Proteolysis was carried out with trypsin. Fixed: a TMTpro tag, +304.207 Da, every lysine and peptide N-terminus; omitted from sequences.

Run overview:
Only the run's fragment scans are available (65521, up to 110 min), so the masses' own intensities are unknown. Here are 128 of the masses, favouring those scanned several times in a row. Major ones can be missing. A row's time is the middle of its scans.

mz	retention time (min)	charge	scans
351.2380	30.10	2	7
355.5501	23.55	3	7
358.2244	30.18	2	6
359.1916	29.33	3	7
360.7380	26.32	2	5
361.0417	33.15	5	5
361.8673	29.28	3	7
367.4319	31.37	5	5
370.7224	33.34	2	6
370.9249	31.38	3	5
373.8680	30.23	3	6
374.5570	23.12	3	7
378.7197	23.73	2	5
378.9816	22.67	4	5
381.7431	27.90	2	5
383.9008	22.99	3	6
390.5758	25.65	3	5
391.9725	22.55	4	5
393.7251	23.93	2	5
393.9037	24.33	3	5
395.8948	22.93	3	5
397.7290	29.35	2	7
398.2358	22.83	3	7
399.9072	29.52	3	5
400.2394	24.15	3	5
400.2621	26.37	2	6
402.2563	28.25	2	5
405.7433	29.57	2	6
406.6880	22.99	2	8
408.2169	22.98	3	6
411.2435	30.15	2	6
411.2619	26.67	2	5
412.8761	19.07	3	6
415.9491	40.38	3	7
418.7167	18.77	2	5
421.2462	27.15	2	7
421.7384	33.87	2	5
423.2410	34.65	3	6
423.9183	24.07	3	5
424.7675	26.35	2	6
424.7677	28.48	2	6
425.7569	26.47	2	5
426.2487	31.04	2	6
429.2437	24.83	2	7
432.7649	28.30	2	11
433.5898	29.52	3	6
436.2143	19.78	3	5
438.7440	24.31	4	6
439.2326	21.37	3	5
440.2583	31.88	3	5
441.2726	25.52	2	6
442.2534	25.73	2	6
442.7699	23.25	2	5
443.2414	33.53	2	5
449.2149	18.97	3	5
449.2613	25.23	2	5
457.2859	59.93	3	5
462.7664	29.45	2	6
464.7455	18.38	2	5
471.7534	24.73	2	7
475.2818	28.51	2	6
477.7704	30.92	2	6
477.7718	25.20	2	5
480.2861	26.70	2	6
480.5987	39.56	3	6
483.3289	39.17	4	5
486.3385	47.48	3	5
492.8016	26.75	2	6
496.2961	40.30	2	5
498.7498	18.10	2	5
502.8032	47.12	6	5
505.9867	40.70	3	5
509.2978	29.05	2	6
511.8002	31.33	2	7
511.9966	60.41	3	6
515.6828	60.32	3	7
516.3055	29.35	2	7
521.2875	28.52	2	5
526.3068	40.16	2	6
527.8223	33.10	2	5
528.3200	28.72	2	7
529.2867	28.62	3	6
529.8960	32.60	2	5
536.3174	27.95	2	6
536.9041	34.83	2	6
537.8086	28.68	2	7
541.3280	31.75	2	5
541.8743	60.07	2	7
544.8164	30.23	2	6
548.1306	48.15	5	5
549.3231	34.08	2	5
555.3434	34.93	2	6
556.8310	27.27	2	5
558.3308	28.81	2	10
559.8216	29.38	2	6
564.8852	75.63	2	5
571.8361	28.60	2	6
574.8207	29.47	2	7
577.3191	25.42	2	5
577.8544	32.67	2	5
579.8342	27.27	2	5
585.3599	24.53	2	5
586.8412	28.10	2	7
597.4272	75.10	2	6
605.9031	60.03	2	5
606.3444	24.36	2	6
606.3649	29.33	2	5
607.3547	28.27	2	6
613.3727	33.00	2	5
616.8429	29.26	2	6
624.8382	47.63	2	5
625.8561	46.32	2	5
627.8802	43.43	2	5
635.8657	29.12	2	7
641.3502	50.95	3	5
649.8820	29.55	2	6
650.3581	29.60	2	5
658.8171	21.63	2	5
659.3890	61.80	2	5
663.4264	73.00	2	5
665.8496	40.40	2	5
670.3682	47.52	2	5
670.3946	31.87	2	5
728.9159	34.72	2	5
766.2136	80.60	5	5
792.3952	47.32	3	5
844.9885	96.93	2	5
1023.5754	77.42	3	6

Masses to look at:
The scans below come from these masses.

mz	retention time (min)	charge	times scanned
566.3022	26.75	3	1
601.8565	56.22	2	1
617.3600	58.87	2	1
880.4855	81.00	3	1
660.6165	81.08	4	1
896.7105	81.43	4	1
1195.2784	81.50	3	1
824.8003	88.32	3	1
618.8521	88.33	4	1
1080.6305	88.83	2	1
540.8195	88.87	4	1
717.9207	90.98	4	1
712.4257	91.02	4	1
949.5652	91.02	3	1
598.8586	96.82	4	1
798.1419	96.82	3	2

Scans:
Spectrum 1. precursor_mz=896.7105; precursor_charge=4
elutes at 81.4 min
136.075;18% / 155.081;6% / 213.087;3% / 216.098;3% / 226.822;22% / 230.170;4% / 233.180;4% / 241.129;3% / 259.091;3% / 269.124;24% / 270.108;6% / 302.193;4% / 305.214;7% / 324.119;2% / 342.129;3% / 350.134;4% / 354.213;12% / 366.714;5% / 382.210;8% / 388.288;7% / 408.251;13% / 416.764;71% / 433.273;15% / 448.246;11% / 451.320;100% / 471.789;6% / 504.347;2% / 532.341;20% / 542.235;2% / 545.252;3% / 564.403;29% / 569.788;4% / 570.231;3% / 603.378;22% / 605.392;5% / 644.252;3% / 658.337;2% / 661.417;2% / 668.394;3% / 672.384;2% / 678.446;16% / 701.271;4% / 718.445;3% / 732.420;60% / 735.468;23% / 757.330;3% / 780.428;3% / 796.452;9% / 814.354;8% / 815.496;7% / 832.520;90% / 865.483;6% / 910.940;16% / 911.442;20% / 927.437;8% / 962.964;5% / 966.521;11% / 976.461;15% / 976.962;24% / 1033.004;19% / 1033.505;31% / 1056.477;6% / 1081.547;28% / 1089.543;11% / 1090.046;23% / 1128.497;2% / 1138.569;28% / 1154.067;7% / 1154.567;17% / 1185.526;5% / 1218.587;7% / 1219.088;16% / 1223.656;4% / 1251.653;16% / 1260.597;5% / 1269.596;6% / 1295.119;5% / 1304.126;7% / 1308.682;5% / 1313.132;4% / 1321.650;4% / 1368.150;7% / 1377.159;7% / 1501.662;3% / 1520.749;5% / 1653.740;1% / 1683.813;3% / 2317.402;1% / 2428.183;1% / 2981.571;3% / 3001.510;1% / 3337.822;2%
Call: QVAEYADGIGPDYHMLIEETSQPGNIK
Confidence: 99%
Annotation: immonium Y 136.08 | int(GP) 155.08 | int(PD) 213.09 | int(SQ) 216.10 | int(EE) 259.09 | int(PGN) 269.12 | int(GPD) 270.11 | tag ion 305.21 | int(YAD) 350.13 | int(PGNI) 382.21 | y5-NH3++ 408.25 | y5++ 416.76 | b1 433.27 | y1 451.32 | a2 504.35 | b2 532.34 | int(YHML) 545.25 | y2 564.40 | b3 603.38 | int(PDYHM) 644.25 | y3-NH3 661.42 | y3 678.45 | y4-NH3 718.45 | b4 732.42 | y4 735.47 | int(PDYHML) 757.33 | y5-NH3 815.50 | y5 832.52 | b14++ 910.94 | b14++ M+1 911.44 | b6 966.52 | b15++ 976.46 | b15++ M+1 976.96 | b16++ 1033.00 | b16++ M+1 1033.51 | b7 1081.55 | b17++ 1089.54 | y16++ 1090.05 | b8 1138.57 | b18++ 1154.07 | b18++ M+1 1154.57 | b19++ 1218.59 | b19++ M+1 1219.09 | a9 1223.66 | b9 1251.65 | b20-NH3++ 1260.60 | b10 1308.68 | b22-NH3++ 1368.15 | b12 1520.75 | b13 1683.81

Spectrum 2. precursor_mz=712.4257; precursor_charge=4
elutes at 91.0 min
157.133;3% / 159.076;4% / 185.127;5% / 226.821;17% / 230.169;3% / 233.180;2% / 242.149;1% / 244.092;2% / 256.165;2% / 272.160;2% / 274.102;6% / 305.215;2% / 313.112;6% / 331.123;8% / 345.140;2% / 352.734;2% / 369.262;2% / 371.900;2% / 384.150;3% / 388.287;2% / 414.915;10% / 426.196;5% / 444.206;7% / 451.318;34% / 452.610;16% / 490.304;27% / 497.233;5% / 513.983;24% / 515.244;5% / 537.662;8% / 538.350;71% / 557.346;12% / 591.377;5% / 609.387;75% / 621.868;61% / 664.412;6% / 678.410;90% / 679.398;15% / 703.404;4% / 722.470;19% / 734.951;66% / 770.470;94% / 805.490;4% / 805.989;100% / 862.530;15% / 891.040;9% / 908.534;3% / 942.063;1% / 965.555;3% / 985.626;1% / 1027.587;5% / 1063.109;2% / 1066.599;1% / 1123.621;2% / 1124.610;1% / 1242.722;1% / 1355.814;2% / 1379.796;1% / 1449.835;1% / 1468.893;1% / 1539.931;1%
Call: KTFQEILAALGTGDALASK
Confidence: 99%
Annotation: int(LA-CO) 157.13 | int(GT) 159.08 | int(LA) 185.13 | int(ALG) 242.15 | int(GDA) 244.09 | int(LAA) 256.17 | int(LGT) 272.16 | int(TGD) 274.10 | tag ion 305.22 | int(GTGD) 331.12 | int(TGDA) 345.14 | y4-H2O++ 352.73 | b1++ 369.26 | y1 451.32 | y2 538.35 | b4++ 557.35 | y3-H2O 591.38 | y3 609.39 | b5++ 621.87 | b6++ 678.41 | y4 722.47 | b7++ 734.95 | b8++ 770.47 | b9++ 805.99 | b10++ 862.53 | b11++ 891.04 | y6 908.53 | y7 965.56 | b3 985.63 | b14++ 1027.59 | b15++ 1063.11 | y8 1066.60 | y9 1123.62 | b5 1242.72 | b6 1355.81 | b7 1468.89 | b8 1539.93

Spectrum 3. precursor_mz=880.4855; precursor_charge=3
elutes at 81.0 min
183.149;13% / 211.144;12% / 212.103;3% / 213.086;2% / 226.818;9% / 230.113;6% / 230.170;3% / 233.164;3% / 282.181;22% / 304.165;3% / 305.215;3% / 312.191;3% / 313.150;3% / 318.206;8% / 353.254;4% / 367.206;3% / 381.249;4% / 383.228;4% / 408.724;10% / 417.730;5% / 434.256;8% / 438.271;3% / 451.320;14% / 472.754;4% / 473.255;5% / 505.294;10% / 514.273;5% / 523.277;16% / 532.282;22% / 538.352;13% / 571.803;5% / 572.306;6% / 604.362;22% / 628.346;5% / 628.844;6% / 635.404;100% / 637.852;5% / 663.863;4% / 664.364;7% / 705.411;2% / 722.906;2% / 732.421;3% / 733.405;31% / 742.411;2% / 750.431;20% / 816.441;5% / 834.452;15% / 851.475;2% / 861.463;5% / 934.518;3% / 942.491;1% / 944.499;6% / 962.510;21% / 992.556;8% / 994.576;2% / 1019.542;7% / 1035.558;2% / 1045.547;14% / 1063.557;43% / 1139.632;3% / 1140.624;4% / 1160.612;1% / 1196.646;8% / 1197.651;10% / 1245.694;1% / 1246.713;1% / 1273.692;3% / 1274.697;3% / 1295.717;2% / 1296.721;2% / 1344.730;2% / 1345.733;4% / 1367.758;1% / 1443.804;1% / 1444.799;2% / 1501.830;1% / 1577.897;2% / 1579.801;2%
Call: EAVETQTPIAVGFIEDPSK
Confidence: 99%
Annotation: int(PI-CO) 183.15 | int(PI) 211.14 | int(TQ-H2O) 212.10 | int(DP) 213.09 | int(TQ) 230.11 | int(PIA) 282.18 | int(VGF) 304.17 | tag ion 305.22 | int(TPI) 312.19 | y3++ 318.21 | y4-NH3++ 367.21 | int(PIAV) 381.25 | int(TPIA) 383.23 | b1 434.26 | int(PIAVG) 438.27 | y1 451.32 | b2 505.29 | y2 538.35 | b3 604.36 | y3 635.40 | a4 705.41 | y4-H2O 732.42 | b4 733.41 | y4 750.43 | b5-H2O 816.44 | b5 834.45 | y5-H2O 861.46 | a6 934.52 | b6-H2O 944.50 | b6 962.51 | y6 992.56 | a7 1035.56 | b7-H2O 1045.55 | b7 1063.56 | y7 1139.63 | b8 1160.61 | y8 1196.65 | y8 M+1 1197.65 | a9 1245.69 | b9 1273.69 | b9 M+1 1274.70 | y9 1295.72 | y9 M+1 1296.72 | b10 1344.73 | b10 M+1 1345.73 | b11 1443.80

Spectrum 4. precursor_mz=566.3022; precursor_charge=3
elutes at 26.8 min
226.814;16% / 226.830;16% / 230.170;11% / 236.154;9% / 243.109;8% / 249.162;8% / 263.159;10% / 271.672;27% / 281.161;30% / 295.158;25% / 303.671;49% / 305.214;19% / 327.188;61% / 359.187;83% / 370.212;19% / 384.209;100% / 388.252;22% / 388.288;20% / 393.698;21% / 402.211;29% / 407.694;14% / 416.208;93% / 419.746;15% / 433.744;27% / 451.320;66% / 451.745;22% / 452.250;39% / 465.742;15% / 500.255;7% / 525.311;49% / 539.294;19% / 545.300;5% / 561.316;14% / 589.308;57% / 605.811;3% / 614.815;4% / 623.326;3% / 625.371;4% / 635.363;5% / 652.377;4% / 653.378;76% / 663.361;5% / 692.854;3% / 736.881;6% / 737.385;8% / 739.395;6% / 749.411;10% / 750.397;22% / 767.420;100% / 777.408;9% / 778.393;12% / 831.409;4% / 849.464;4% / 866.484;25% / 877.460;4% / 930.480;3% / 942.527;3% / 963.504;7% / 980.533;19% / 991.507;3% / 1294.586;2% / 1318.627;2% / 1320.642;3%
Call: M[+15.9949]HQNVNSDK
Confidence: 99%
Annotation: int(QN) 243.11 | b2++ 295.16 | tag ion 305.21 | b3++ 359.19 | b4-NH3++ 407.69 | b4++ 416.21 | y5++ 433.74 | y1 451.32 | b1 452.25 | b5++ 465.74 | b2-CH4SO 525.31 | a2 561.32 | b2 589.31 | y8-NH3++ 614.82 | y8++ 623.33 | y3-H2O 635.36 | y3 653.38 | y4-H2O 749.41 | y4-NH3 750.40 | y4 767.42 | b4 831.41 | y5-NH3 849.46 | y5 866.48 | b5 930.48 | y6-NH3 963.50 | y6 980.53

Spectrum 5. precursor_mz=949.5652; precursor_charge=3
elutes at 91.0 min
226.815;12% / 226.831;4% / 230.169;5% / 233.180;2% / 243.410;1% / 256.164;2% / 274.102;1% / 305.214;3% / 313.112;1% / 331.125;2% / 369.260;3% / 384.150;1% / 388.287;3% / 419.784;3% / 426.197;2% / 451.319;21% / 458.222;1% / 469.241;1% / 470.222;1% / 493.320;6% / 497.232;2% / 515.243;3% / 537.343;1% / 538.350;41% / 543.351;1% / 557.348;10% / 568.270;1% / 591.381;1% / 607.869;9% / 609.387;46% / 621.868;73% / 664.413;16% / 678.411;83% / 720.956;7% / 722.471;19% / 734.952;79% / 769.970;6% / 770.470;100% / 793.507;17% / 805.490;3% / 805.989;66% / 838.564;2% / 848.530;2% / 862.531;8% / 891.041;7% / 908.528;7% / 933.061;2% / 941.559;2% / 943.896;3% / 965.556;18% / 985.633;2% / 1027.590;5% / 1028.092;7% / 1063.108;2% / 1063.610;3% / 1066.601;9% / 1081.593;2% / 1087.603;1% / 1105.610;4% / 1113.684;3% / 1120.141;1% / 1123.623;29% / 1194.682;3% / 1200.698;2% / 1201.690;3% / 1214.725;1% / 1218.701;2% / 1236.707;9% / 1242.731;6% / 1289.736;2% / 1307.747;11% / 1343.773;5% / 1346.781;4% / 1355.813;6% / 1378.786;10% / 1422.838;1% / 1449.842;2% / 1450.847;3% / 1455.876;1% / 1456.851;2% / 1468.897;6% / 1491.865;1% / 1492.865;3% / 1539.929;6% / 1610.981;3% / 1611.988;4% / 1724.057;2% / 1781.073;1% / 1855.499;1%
Same neutral mass as scan 2, at another charge and at about the same time. Recurring here: that scan's y1, y2, y3, y4, y6, y7, y8 and y9.
Call: KTFQEILAALGTGDALASK
Confidence: 99%
Annotation: int(LAA) 256.16 | int(TGD) 274.10 | tag ion 305.21 | int(GTGD) 331.13 | b1++ 369.26 | b2++ 419.78 | y1 451.32 | b3++ 493.32 | y2 538.35 | b4++ 557.35 | y3-H2O 591.38 | y3 609.39 | b5++ 621.87 | b6++ 678.41 | y4 722.47 | b7++ 734.95 | b8++ 770.47 | y5 793.51 | b9++ 805.99 | b2 838.56 | b10++ 862.53 | b11++ 891.04 | y6 908.53 | b12++ 941.56 | y7 965.56 | b3 985.63 | b14++ 1027.59 | b14++ M+1 1028.09 | b15++ 1063.11 | b15++ M+1 1063.61 | y8 1066.60 | y9-H2O 1105.61 | b4 1113.68 | y9 1123.62 | y10-H2O 1218.70 | y10 1236.71 | b5 1242.73 | y11-H2O 1289.74 | y11 1307.75 | b6 1355.81 | y12 1378.79 | b7 1468.90 | y13 1491.87 | b8 1539.93 | b9 1610.98 | b9 M+1 1611.99 | b10 1724.06 | b11 1781.07

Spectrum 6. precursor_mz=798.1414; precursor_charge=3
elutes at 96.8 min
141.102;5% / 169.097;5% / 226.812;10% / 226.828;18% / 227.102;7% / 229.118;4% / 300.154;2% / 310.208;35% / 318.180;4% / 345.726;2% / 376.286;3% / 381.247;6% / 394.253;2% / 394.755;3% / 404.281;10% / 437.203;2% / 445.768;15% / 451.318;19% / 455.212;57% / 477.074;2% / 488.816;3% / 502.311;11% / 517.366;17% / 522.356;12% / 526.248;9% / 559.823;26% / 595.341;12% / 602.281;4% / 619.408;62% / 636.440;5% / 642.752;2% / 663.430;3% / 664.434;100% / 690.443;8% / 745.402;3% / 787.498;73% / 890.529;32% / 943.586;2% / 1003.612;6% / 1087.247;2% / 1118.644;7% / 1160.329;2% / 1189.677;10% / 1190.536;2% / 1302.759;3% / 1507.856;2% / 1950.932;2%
Call: VLFPEIDALFGVPAPAK
Confidence: 99%
Annotation: int(PA-CO) 141.10 | int(PA) 169.10 | int(PE) 227.10 | int(ID) 229.12 | int(IDA) 300.15 | y3++ 310.21 | int(LFG) 318.18 | y4++ 345.73 | a1 376.29 | y5++ 394.25 | b1 404.28 | y1 451.32 | int(PEID) 455.21 | b2 517.37 | y2 522.36 | int(PEIDA) 526.25 | y3 619.41 | a3 636.44 | b3 664.43 | y4 690.44 | y5 787.50 | b5 890.53 | y7 943.59 | b6 1003.61 | b7 1118.64 | b8 1189.68 | b9 1302.76

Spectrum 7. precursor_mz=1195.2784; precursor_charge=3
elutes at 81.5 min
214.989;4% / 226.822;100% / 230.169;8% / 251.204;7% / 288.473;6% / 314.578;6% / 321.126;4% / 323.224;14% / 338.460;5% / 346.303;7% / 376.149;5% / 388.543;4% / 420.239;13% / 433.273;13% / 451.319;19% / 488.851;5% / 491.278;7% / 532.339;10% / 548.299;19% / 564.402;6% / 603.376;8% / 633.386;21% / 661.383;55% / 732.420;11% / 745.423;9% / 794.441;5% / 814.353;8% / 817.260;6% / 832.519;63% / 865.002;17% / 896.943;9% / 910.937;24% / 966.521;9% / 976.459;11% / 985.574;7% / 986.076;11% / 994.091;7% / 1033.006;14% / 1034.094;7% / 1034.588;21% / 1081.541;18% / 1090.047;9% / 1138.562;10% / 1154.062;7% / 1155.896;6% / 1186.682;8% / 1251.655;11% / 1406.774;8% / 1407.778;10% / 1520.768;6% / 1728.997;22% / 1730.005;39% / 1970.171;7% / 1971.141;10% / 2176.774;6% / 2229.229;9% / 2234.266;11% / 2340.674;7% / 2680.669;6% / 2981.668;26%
Same neutral mass as scan 1, at another charge and at about the same time. Shared peaks include that scan's b14++, b15++, b16++, b18++, y1, y2, y5 and y16++.
Call: QVAEYADGIGPDYHMLIEETSQPGNIK
Confidence: 99%
Annotation: int(PDY) 376.15 | b1 433.27 | y1 451.32 | b2 532.34 | y2 564.40 | b3 603.38 | b4 732.42 | y5 832.52 | b14++ 910.94 | b6 966.52 | b15++ 976.46 | b16++ 1033.01 | b7 1081.54 | y16++ 1090.05 | b8 1138.56 | b18++ 1154.06 | b9 1251.66 | b12 1520.77

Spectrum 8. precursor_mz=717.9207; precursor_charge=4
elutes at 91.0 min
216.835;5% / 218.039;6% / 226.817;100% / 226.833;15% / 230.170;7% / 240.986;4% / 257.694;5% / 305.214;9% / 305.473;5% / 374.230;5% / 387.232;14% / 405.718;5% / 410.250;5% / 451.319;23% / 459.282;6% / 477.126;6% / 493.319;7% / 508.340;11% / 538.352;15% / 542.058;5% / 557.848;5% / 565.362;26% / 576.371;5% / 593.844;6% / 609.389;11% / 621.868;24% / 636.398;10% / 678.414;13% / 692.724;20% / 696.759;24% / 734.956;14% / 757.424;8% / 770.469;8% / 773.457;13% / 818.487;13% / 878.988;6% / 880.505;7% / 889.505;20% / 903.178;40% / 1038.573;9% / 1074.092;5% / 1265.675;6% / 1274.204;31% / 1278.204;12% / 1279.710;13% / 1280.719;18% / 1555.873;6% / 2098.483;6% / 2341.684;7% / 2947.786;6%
Against scan 5, this peptide measures about 21.98 Da heavier. Recurring here: scan 5's b3++, b5++, b6++, b7++, b8++, y1, y2 and y3. Moved by the same mass, divided by the ion's charge: scan 5's b14++ to 1038.57, b15++ to 1074.09.
Call: KTFQEILAALGTGDALASK + a sodium ion in place of a proton (+21.982 Da) (site open)
Confidence: 90%
Annotation: tag ion 305.21 | y1 451.32 | b3++ 493.32 | y2 538.35 | y3 609.39 | b5++ 621.87 | b6++ 678.41 | b7++ 734.96 | y13++ 757.42 | b8++ 770.47 | b14++ 1038.57 | b15++ 1074.09

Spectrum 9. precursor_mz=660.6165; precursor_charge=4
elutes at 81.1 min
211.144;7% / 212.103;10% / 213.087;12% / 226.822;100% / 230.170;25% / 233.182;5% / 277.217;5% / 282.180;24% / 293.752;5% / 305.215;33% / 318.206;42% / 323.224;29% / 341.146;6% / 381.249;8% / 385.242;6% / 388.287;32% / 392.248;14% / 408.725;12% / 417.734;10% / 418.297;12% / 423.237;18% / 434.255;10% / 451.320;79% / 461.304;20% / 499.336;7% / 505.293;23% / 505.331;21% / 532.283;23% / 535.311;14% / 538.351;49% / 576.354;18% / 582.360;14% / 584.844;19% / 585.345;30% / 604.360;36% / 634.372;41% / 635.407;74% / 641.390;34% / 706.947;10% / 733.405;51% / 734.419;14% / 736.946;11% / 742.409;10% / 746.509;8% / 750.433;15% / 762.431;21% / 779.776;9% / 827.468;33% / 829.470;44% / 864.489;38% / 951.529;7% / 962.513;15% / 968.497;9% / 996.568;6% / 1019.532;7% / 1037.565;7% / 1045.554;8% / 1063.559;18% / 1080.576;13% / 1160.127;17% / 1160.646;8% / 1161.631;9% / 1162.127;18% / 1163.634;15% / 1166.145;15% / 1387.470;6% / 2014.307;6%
The same neutral mass as scan 3, in a different charge state and at about the same time. Recurring here: scan 3's b4, b6, b7, y1, y2, y3, y3++ and y4.
Call: EAVETQTPIAVGFIEDPSK
Confidence: 99%
Annotation: int(PIA) 282.18 | tag ion 305.22 | y3++ 318.21 | int(PIAV) 381.25 | b1 434.26 | y1 451.32 | b2 505.29 | y2 538.35 | b3 604.36 | y3 635.41 | b4 733.41 | y4 750.43 | b6 962.51 | b7-H2O 1045.55 | b7 1063.56

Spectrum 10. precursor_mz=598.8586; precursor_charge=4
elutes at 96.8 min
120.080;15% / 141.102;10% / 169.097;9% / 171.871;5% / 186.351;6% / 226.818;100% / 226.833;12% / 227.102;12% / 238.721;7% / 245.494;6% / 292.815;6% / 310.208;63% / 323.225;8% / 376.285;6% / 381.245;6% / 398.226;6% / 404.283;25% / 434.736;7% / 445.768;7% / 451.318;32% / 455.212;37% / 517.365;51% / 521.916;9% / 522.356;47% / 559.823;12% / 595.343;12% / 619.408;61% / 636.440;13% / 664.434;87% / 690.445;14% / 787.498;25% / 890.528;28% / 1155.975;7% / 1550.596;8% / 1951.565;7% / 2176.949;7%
The same neutral mass as scan 6, in a different charge state and at about the same time. The peaks in common include scan 6's b3, b5, y1, y2, y3, y3++, y4 and y5.
Call: VLFPEIDALFGVPAPAK
Confidence: 99%
Annotation: immonium F 120.08 | int(PA-CO) 141.10 | int(PA) 169.10 | int(PE) 227.10 | y3++ 310.21 | a1 376.29 | b1 404.28 | y1 451.32 | int(PEID) 455.21 | b2 517.37 | y2 522.36 | y3 619.41 | a3 636.44 | b3 664.43 | y4 690.45 | y5 787.50 | b5 890.53

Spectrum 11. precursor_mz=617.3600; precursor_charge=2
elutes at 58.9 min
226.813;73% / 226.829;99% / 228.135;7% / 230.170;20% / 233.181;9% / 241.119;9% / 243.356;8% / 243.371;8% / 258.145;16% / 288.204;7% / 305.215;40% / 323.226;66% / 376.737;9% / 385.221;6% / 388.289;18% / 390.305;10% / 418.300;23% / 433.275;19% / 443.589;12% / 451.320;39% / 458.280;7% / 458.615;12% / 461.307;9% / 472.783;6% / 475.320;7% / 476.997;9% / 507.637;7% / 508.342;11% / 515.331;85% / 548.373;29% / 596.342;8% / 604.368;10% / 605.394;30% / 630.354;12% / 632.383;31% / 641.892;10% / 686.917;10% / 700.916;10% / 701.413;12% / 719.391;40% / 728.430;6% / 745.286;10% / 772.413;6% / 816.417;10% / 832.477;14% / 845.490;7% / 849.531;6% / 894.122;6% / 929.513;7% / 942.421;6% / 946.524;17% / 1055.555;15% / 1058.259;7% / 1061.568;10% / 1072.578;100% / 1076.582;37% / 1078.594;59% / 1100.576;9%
Call: IGEN[+0.9840]INIR
Confidence: 99%
Annotation: y2 288.20 | tag ion 305.22 | y3-NH3 385.22 | a1 390.31 | b1 418.30 | b2 475.32 | y4 515.33 | b3 604.37 | y5 630.35 | b4 719.39 | y7 816.42 | b5 832.48 | b6 946.52

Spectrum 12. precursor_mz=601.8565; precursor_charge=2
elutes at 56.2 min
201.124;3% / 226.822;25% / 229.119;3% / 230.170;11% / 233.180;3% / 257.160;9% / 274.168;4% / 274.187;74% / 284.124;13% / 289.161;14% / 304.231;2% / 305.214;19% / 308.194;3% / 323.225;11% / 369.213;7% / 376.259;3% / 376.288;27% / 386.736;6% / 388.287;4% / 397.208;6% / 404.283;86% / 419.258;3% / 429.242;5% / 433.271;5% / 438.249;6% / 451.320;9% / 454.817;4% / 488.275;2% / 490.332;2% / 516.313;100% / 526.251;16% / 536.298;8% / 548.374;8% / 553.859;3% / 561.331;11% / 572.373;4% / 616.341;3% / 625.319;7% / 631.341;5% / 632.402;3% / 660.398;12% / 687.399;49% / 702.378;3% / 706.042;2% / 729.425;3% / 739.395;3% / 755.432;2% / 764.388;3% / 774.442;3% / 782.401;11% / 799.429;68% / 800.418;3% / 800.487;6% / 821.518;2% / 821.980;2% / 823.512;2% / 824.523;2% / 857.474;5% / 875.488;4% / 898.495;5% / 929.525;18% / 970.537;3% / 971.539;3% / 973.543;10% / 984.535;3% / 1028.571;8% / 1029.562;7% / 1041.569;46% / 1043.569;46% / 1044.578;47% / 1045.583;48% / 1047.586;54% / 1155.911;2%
Call: VPADIEVR
Confidence: 99%
Annotation: int(DI-CO) 201.12 | int(DI) 229.12 | y2-NH3 257.16 | y2 274.19 | int(PAD) 284.12 | tag ion 305.21 | a1 376.29 | int(PADI) 397.21 | b1 404.28 | y4 516.31 | int(PADIE) 526.25 | b3 572.37 | int(PADIEV) 625.32 | y5 631.34 | b4 687.40 | y6 702.38 | y7-NH3 782.40 | y7 799.43 | b5 800.49 | b6 929.53

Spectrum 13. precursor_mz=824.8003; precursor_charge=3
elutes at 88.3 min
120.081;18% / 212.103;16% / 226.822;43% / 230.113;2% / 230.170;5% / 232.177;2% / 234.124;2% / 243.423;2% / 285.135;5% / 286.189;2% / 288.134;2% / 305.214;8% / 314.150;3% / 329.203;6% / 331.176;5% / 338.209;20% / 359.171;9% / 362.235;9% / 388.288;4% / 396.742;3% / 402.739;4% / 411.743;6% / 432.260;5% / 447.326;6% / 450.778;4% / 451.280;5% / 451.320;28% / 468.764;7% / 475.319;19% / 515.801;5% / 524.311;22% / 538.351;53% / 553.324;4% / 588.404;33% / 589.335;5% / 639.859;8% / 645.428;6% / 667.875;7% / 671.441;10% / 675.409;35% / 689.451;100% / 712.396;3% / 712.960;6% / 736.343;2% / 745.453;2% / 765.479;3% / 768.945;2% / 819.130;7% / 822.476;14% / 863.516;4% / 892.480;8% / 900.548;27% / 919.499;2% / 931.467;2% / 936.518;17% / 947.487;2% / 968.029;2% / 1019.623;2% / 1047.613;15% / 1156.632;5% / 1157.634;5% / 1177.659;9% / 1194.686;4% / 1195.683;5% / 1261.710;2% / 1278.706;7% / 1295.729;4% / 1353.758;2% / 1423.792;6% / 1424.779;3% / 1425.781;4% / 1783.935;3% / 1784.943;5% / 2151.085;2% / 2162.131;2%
Call: GILTPNFFTGALNFHSK
Confidence: 99%
Annotation: immonium F 120.08 | int(PN) 212.10 | int(TGA) 230.11 | int(FH) 285.14 | tag ion 305.21 | y3-H2O++ 329.20 | y3++ 338.21 | int(PNF) 359.17 | b1 362.24 | y4-H2O++ 402.74 | y4++ 411.74 | a2 447.33 | y1 451.32 | y5++ 468.76 | b2 475.32 | y2 538.35 | b3 588.40 | y8++ 589.34 | y9++ 639.86 | b4-H2O 671.44 | y3 675.41 | b4 689.45 | prec-NH3+++ 819.13 | y4 822.48 | y13++ 892.48 | b6 900.55 | y5-NH3 919.50 | y5 936.52 | b15++ 968.03 | a7 1019.62 | b7 1047.61 | y8 1177.66 | b8 1194.69 | b8 M+1 1195.68 | y9 1278.71 | b9 1295.73 | b11 1423.79 | y10 1425.78 | y13 1783.94 | y13 M+1 1784.94

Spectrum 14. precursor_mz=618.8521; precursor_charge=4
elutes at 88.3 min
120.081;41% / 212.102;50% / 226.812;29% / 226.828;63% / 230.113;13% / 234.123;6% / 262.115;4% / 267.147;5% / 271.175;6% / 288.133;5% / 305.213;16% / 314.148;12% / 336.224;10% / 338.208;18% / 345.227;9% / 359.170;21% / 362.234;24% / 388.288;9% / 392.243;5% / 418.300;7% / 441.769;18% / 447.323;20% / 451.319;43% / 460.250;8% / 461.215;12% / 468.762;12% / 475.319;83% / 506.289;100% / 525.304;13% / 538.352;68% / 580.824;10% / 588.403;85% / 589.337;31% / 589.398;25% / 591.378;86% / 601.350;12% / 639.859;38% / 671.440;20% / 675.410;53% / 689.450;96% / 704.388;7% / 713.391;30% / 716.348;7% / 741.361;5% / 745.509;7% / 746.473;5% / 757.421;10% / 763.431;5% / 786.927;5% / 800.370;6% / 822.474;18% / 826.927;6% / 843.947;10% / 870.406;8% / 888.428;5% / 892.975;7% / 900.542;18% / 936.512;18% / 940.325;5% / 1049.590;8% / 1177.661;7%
The same neutral mass as scan 13, at another charge and at about the same time. Shared peaks include that scan's y3, y3++, y4, y5, y5++, y8, y8++ and y9++.
Call: GILTPNFFTGALNFHSK
Confidence: 99%
Annotation: immonium F 120.08 | int(PN) 212.10 | int(TGA) 230.11 | int(NF-CO) 234.12 | int(NF) 262.12 | tag ion 305.21 | y3++ 338.21 | int(PNF) 359.17 | b1 362.23 | a2 447.32 | y1 451.32 | y5-NH3++ 460.25 | y5++ 468.76 | b2 475.32 | y6++ 525.30 | y2 538.35 | y8-NH3++ 580.82 | b3 588.40 | y8++ 589.34 | y9++ 639.86 | b4-H2O 671.44 | y3 675.41 | b4 689.45 | y16+++ 704.39 | y10++ 713.39 | y11++ 786.93 | y4 822.47 | y12++ 843.95 | b6 900.54 | y5 936.51 | y6 1049.59 | y8 1177.66

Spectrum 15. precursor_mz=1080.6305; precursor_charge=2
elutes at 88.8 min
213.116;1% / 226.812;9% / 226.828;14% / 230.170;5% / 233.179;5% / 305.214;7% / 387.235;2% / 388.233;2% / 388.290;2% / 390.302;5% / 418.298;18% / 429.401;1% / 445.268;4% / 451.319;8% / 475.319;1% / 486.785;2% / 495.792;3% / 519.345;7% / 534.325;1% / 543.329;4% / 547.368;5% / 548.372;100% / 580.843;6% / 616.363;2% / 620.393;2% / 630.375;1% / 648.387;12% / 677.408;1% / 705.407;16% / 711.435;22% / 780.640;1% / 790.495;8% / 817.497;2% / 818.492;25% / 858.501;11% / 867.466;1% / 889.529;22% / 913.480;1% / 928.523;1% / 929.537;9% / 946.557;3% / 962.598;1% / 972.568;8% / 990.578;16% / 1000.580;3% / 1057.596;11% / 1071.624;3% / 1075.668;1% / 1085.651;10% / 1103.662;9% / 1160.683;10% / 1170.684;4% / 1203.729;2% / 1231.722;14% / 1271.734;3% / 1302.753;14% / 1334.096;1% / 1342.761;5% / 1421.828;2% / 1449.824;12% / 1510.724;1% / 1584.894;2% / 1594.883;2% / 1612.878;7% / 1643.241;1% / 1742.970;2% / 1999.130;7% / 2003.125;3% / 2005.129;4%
Call: LTEGIATLGAAFYPK
Confidence: 99%
Annotation: tag ion 305.21 | a1 390.30 | b1 418.30 | y1 451.32 | b2 519.35 | y2 548.37 | a3 620.39 | b3-H2O 630.38 | b3 648.39 | b4 705.41 | y3 711.44 | a5 790.50 | b5 818.49 | y4 858.50 | b6 889.53 | y5 929.54 | b7-H2O 972.57 | b7 990.58 | y6 1000.58 | y7 1057.60 | prec-H2O++ 1071.62 | a8 1075.67 | b8-H2O 1085.65 | b8 1103.66 | b9 1160.68 | y8 1170.68 | a10 1203.73 | b10 1231.72 | y9 1271.73 | b11 1302.75 | y10 1342.76 | a12 1421.83 | b12 1449.82 | a13 1584.89 | b13-H2O 1594.88 | b13 1612.88 | y14 1742.97

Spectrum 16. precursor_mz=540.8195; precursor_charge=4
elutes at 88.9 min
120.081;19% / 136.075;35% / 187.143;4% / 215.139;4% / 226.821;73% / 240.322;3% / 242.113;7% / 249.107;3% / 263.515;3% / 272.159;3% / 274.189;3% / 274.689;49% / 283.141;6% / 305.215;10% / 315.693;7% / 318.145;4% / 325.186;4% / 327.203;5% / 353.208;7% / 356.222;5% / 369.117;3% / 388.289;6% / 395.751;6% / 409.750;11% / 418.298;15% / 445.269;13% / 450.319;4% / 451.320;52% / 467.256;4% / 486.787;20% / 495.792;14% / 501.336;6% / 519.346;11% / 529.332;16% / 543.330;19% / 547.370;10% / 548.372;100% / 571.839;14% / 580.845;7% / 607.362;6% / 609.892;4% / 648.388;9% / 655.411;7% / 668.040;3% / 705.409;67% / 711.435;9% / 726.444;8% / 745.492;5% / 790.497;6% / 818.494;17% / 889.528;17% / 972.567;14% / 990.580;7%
The same neutral mass as scan 15, at another charge and at about the same time. Shared peaks include scan 15's b3, b4, b5, b6, b7, y1, y2 and y3.
Call: LTEGIATLGAAFYPK
Confidence: 99%
Annotation: immonium F 120.08 | immonium Y 136.08 | int(TL-CO) 187.14 | int(TL) 215.14 | int(TLG) 272.16 | y2++ 274.69 | tag ion 305.22 | y3++ 356.22 | b1 418.30 | y1 451.32 | b2-H2O 501.34 | b2 519.35 | y2 548.37 | b3 648.39 | b4 705.41 | y3 711.44 | a5 790.50 | b5 818.49 | b6 889.53 | b7-H2O 972.57 | b7 990.58

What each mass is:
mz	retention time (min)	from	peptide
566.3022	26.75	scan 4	M[+15.9949]HQNVNSDK
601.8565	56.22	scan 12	VPADIEVR
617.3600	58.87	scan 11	IGEN[+0.9840]INIR
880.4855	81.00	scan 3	EAVETQTPIAVGFIEDPSK
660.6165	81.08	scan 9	EAVETQTPIAVGFIEDPSK
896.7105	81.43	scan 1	QVAEYADGIGPDYHMLIEETSQPGNIK
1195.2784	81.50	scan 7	QVAEYADGIGPDYHMLIEETSQPGNIK
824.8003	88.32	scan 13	GILTPNFFTGALNFHSK
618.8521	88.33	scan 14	GILTPNFFTGALNFHSK
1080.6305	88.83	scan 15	LTEGIATLGAAFYPK
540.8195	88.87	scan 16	LTEGIATLGAAFYPK
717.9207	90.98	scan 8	KTFQEILAALGTGDALASK, carrying a sodium ion in place of a proton (+21.982 Da) at an undetermined site
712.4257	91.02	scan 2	KTFQEILAALGTGDALASK
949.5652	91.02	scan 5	KTFQEILAALGTGDALASK
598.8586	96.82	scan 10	VLFPEIDALFGVPAPAK
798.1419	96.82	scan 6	VLFPEIDALFGVPAPAK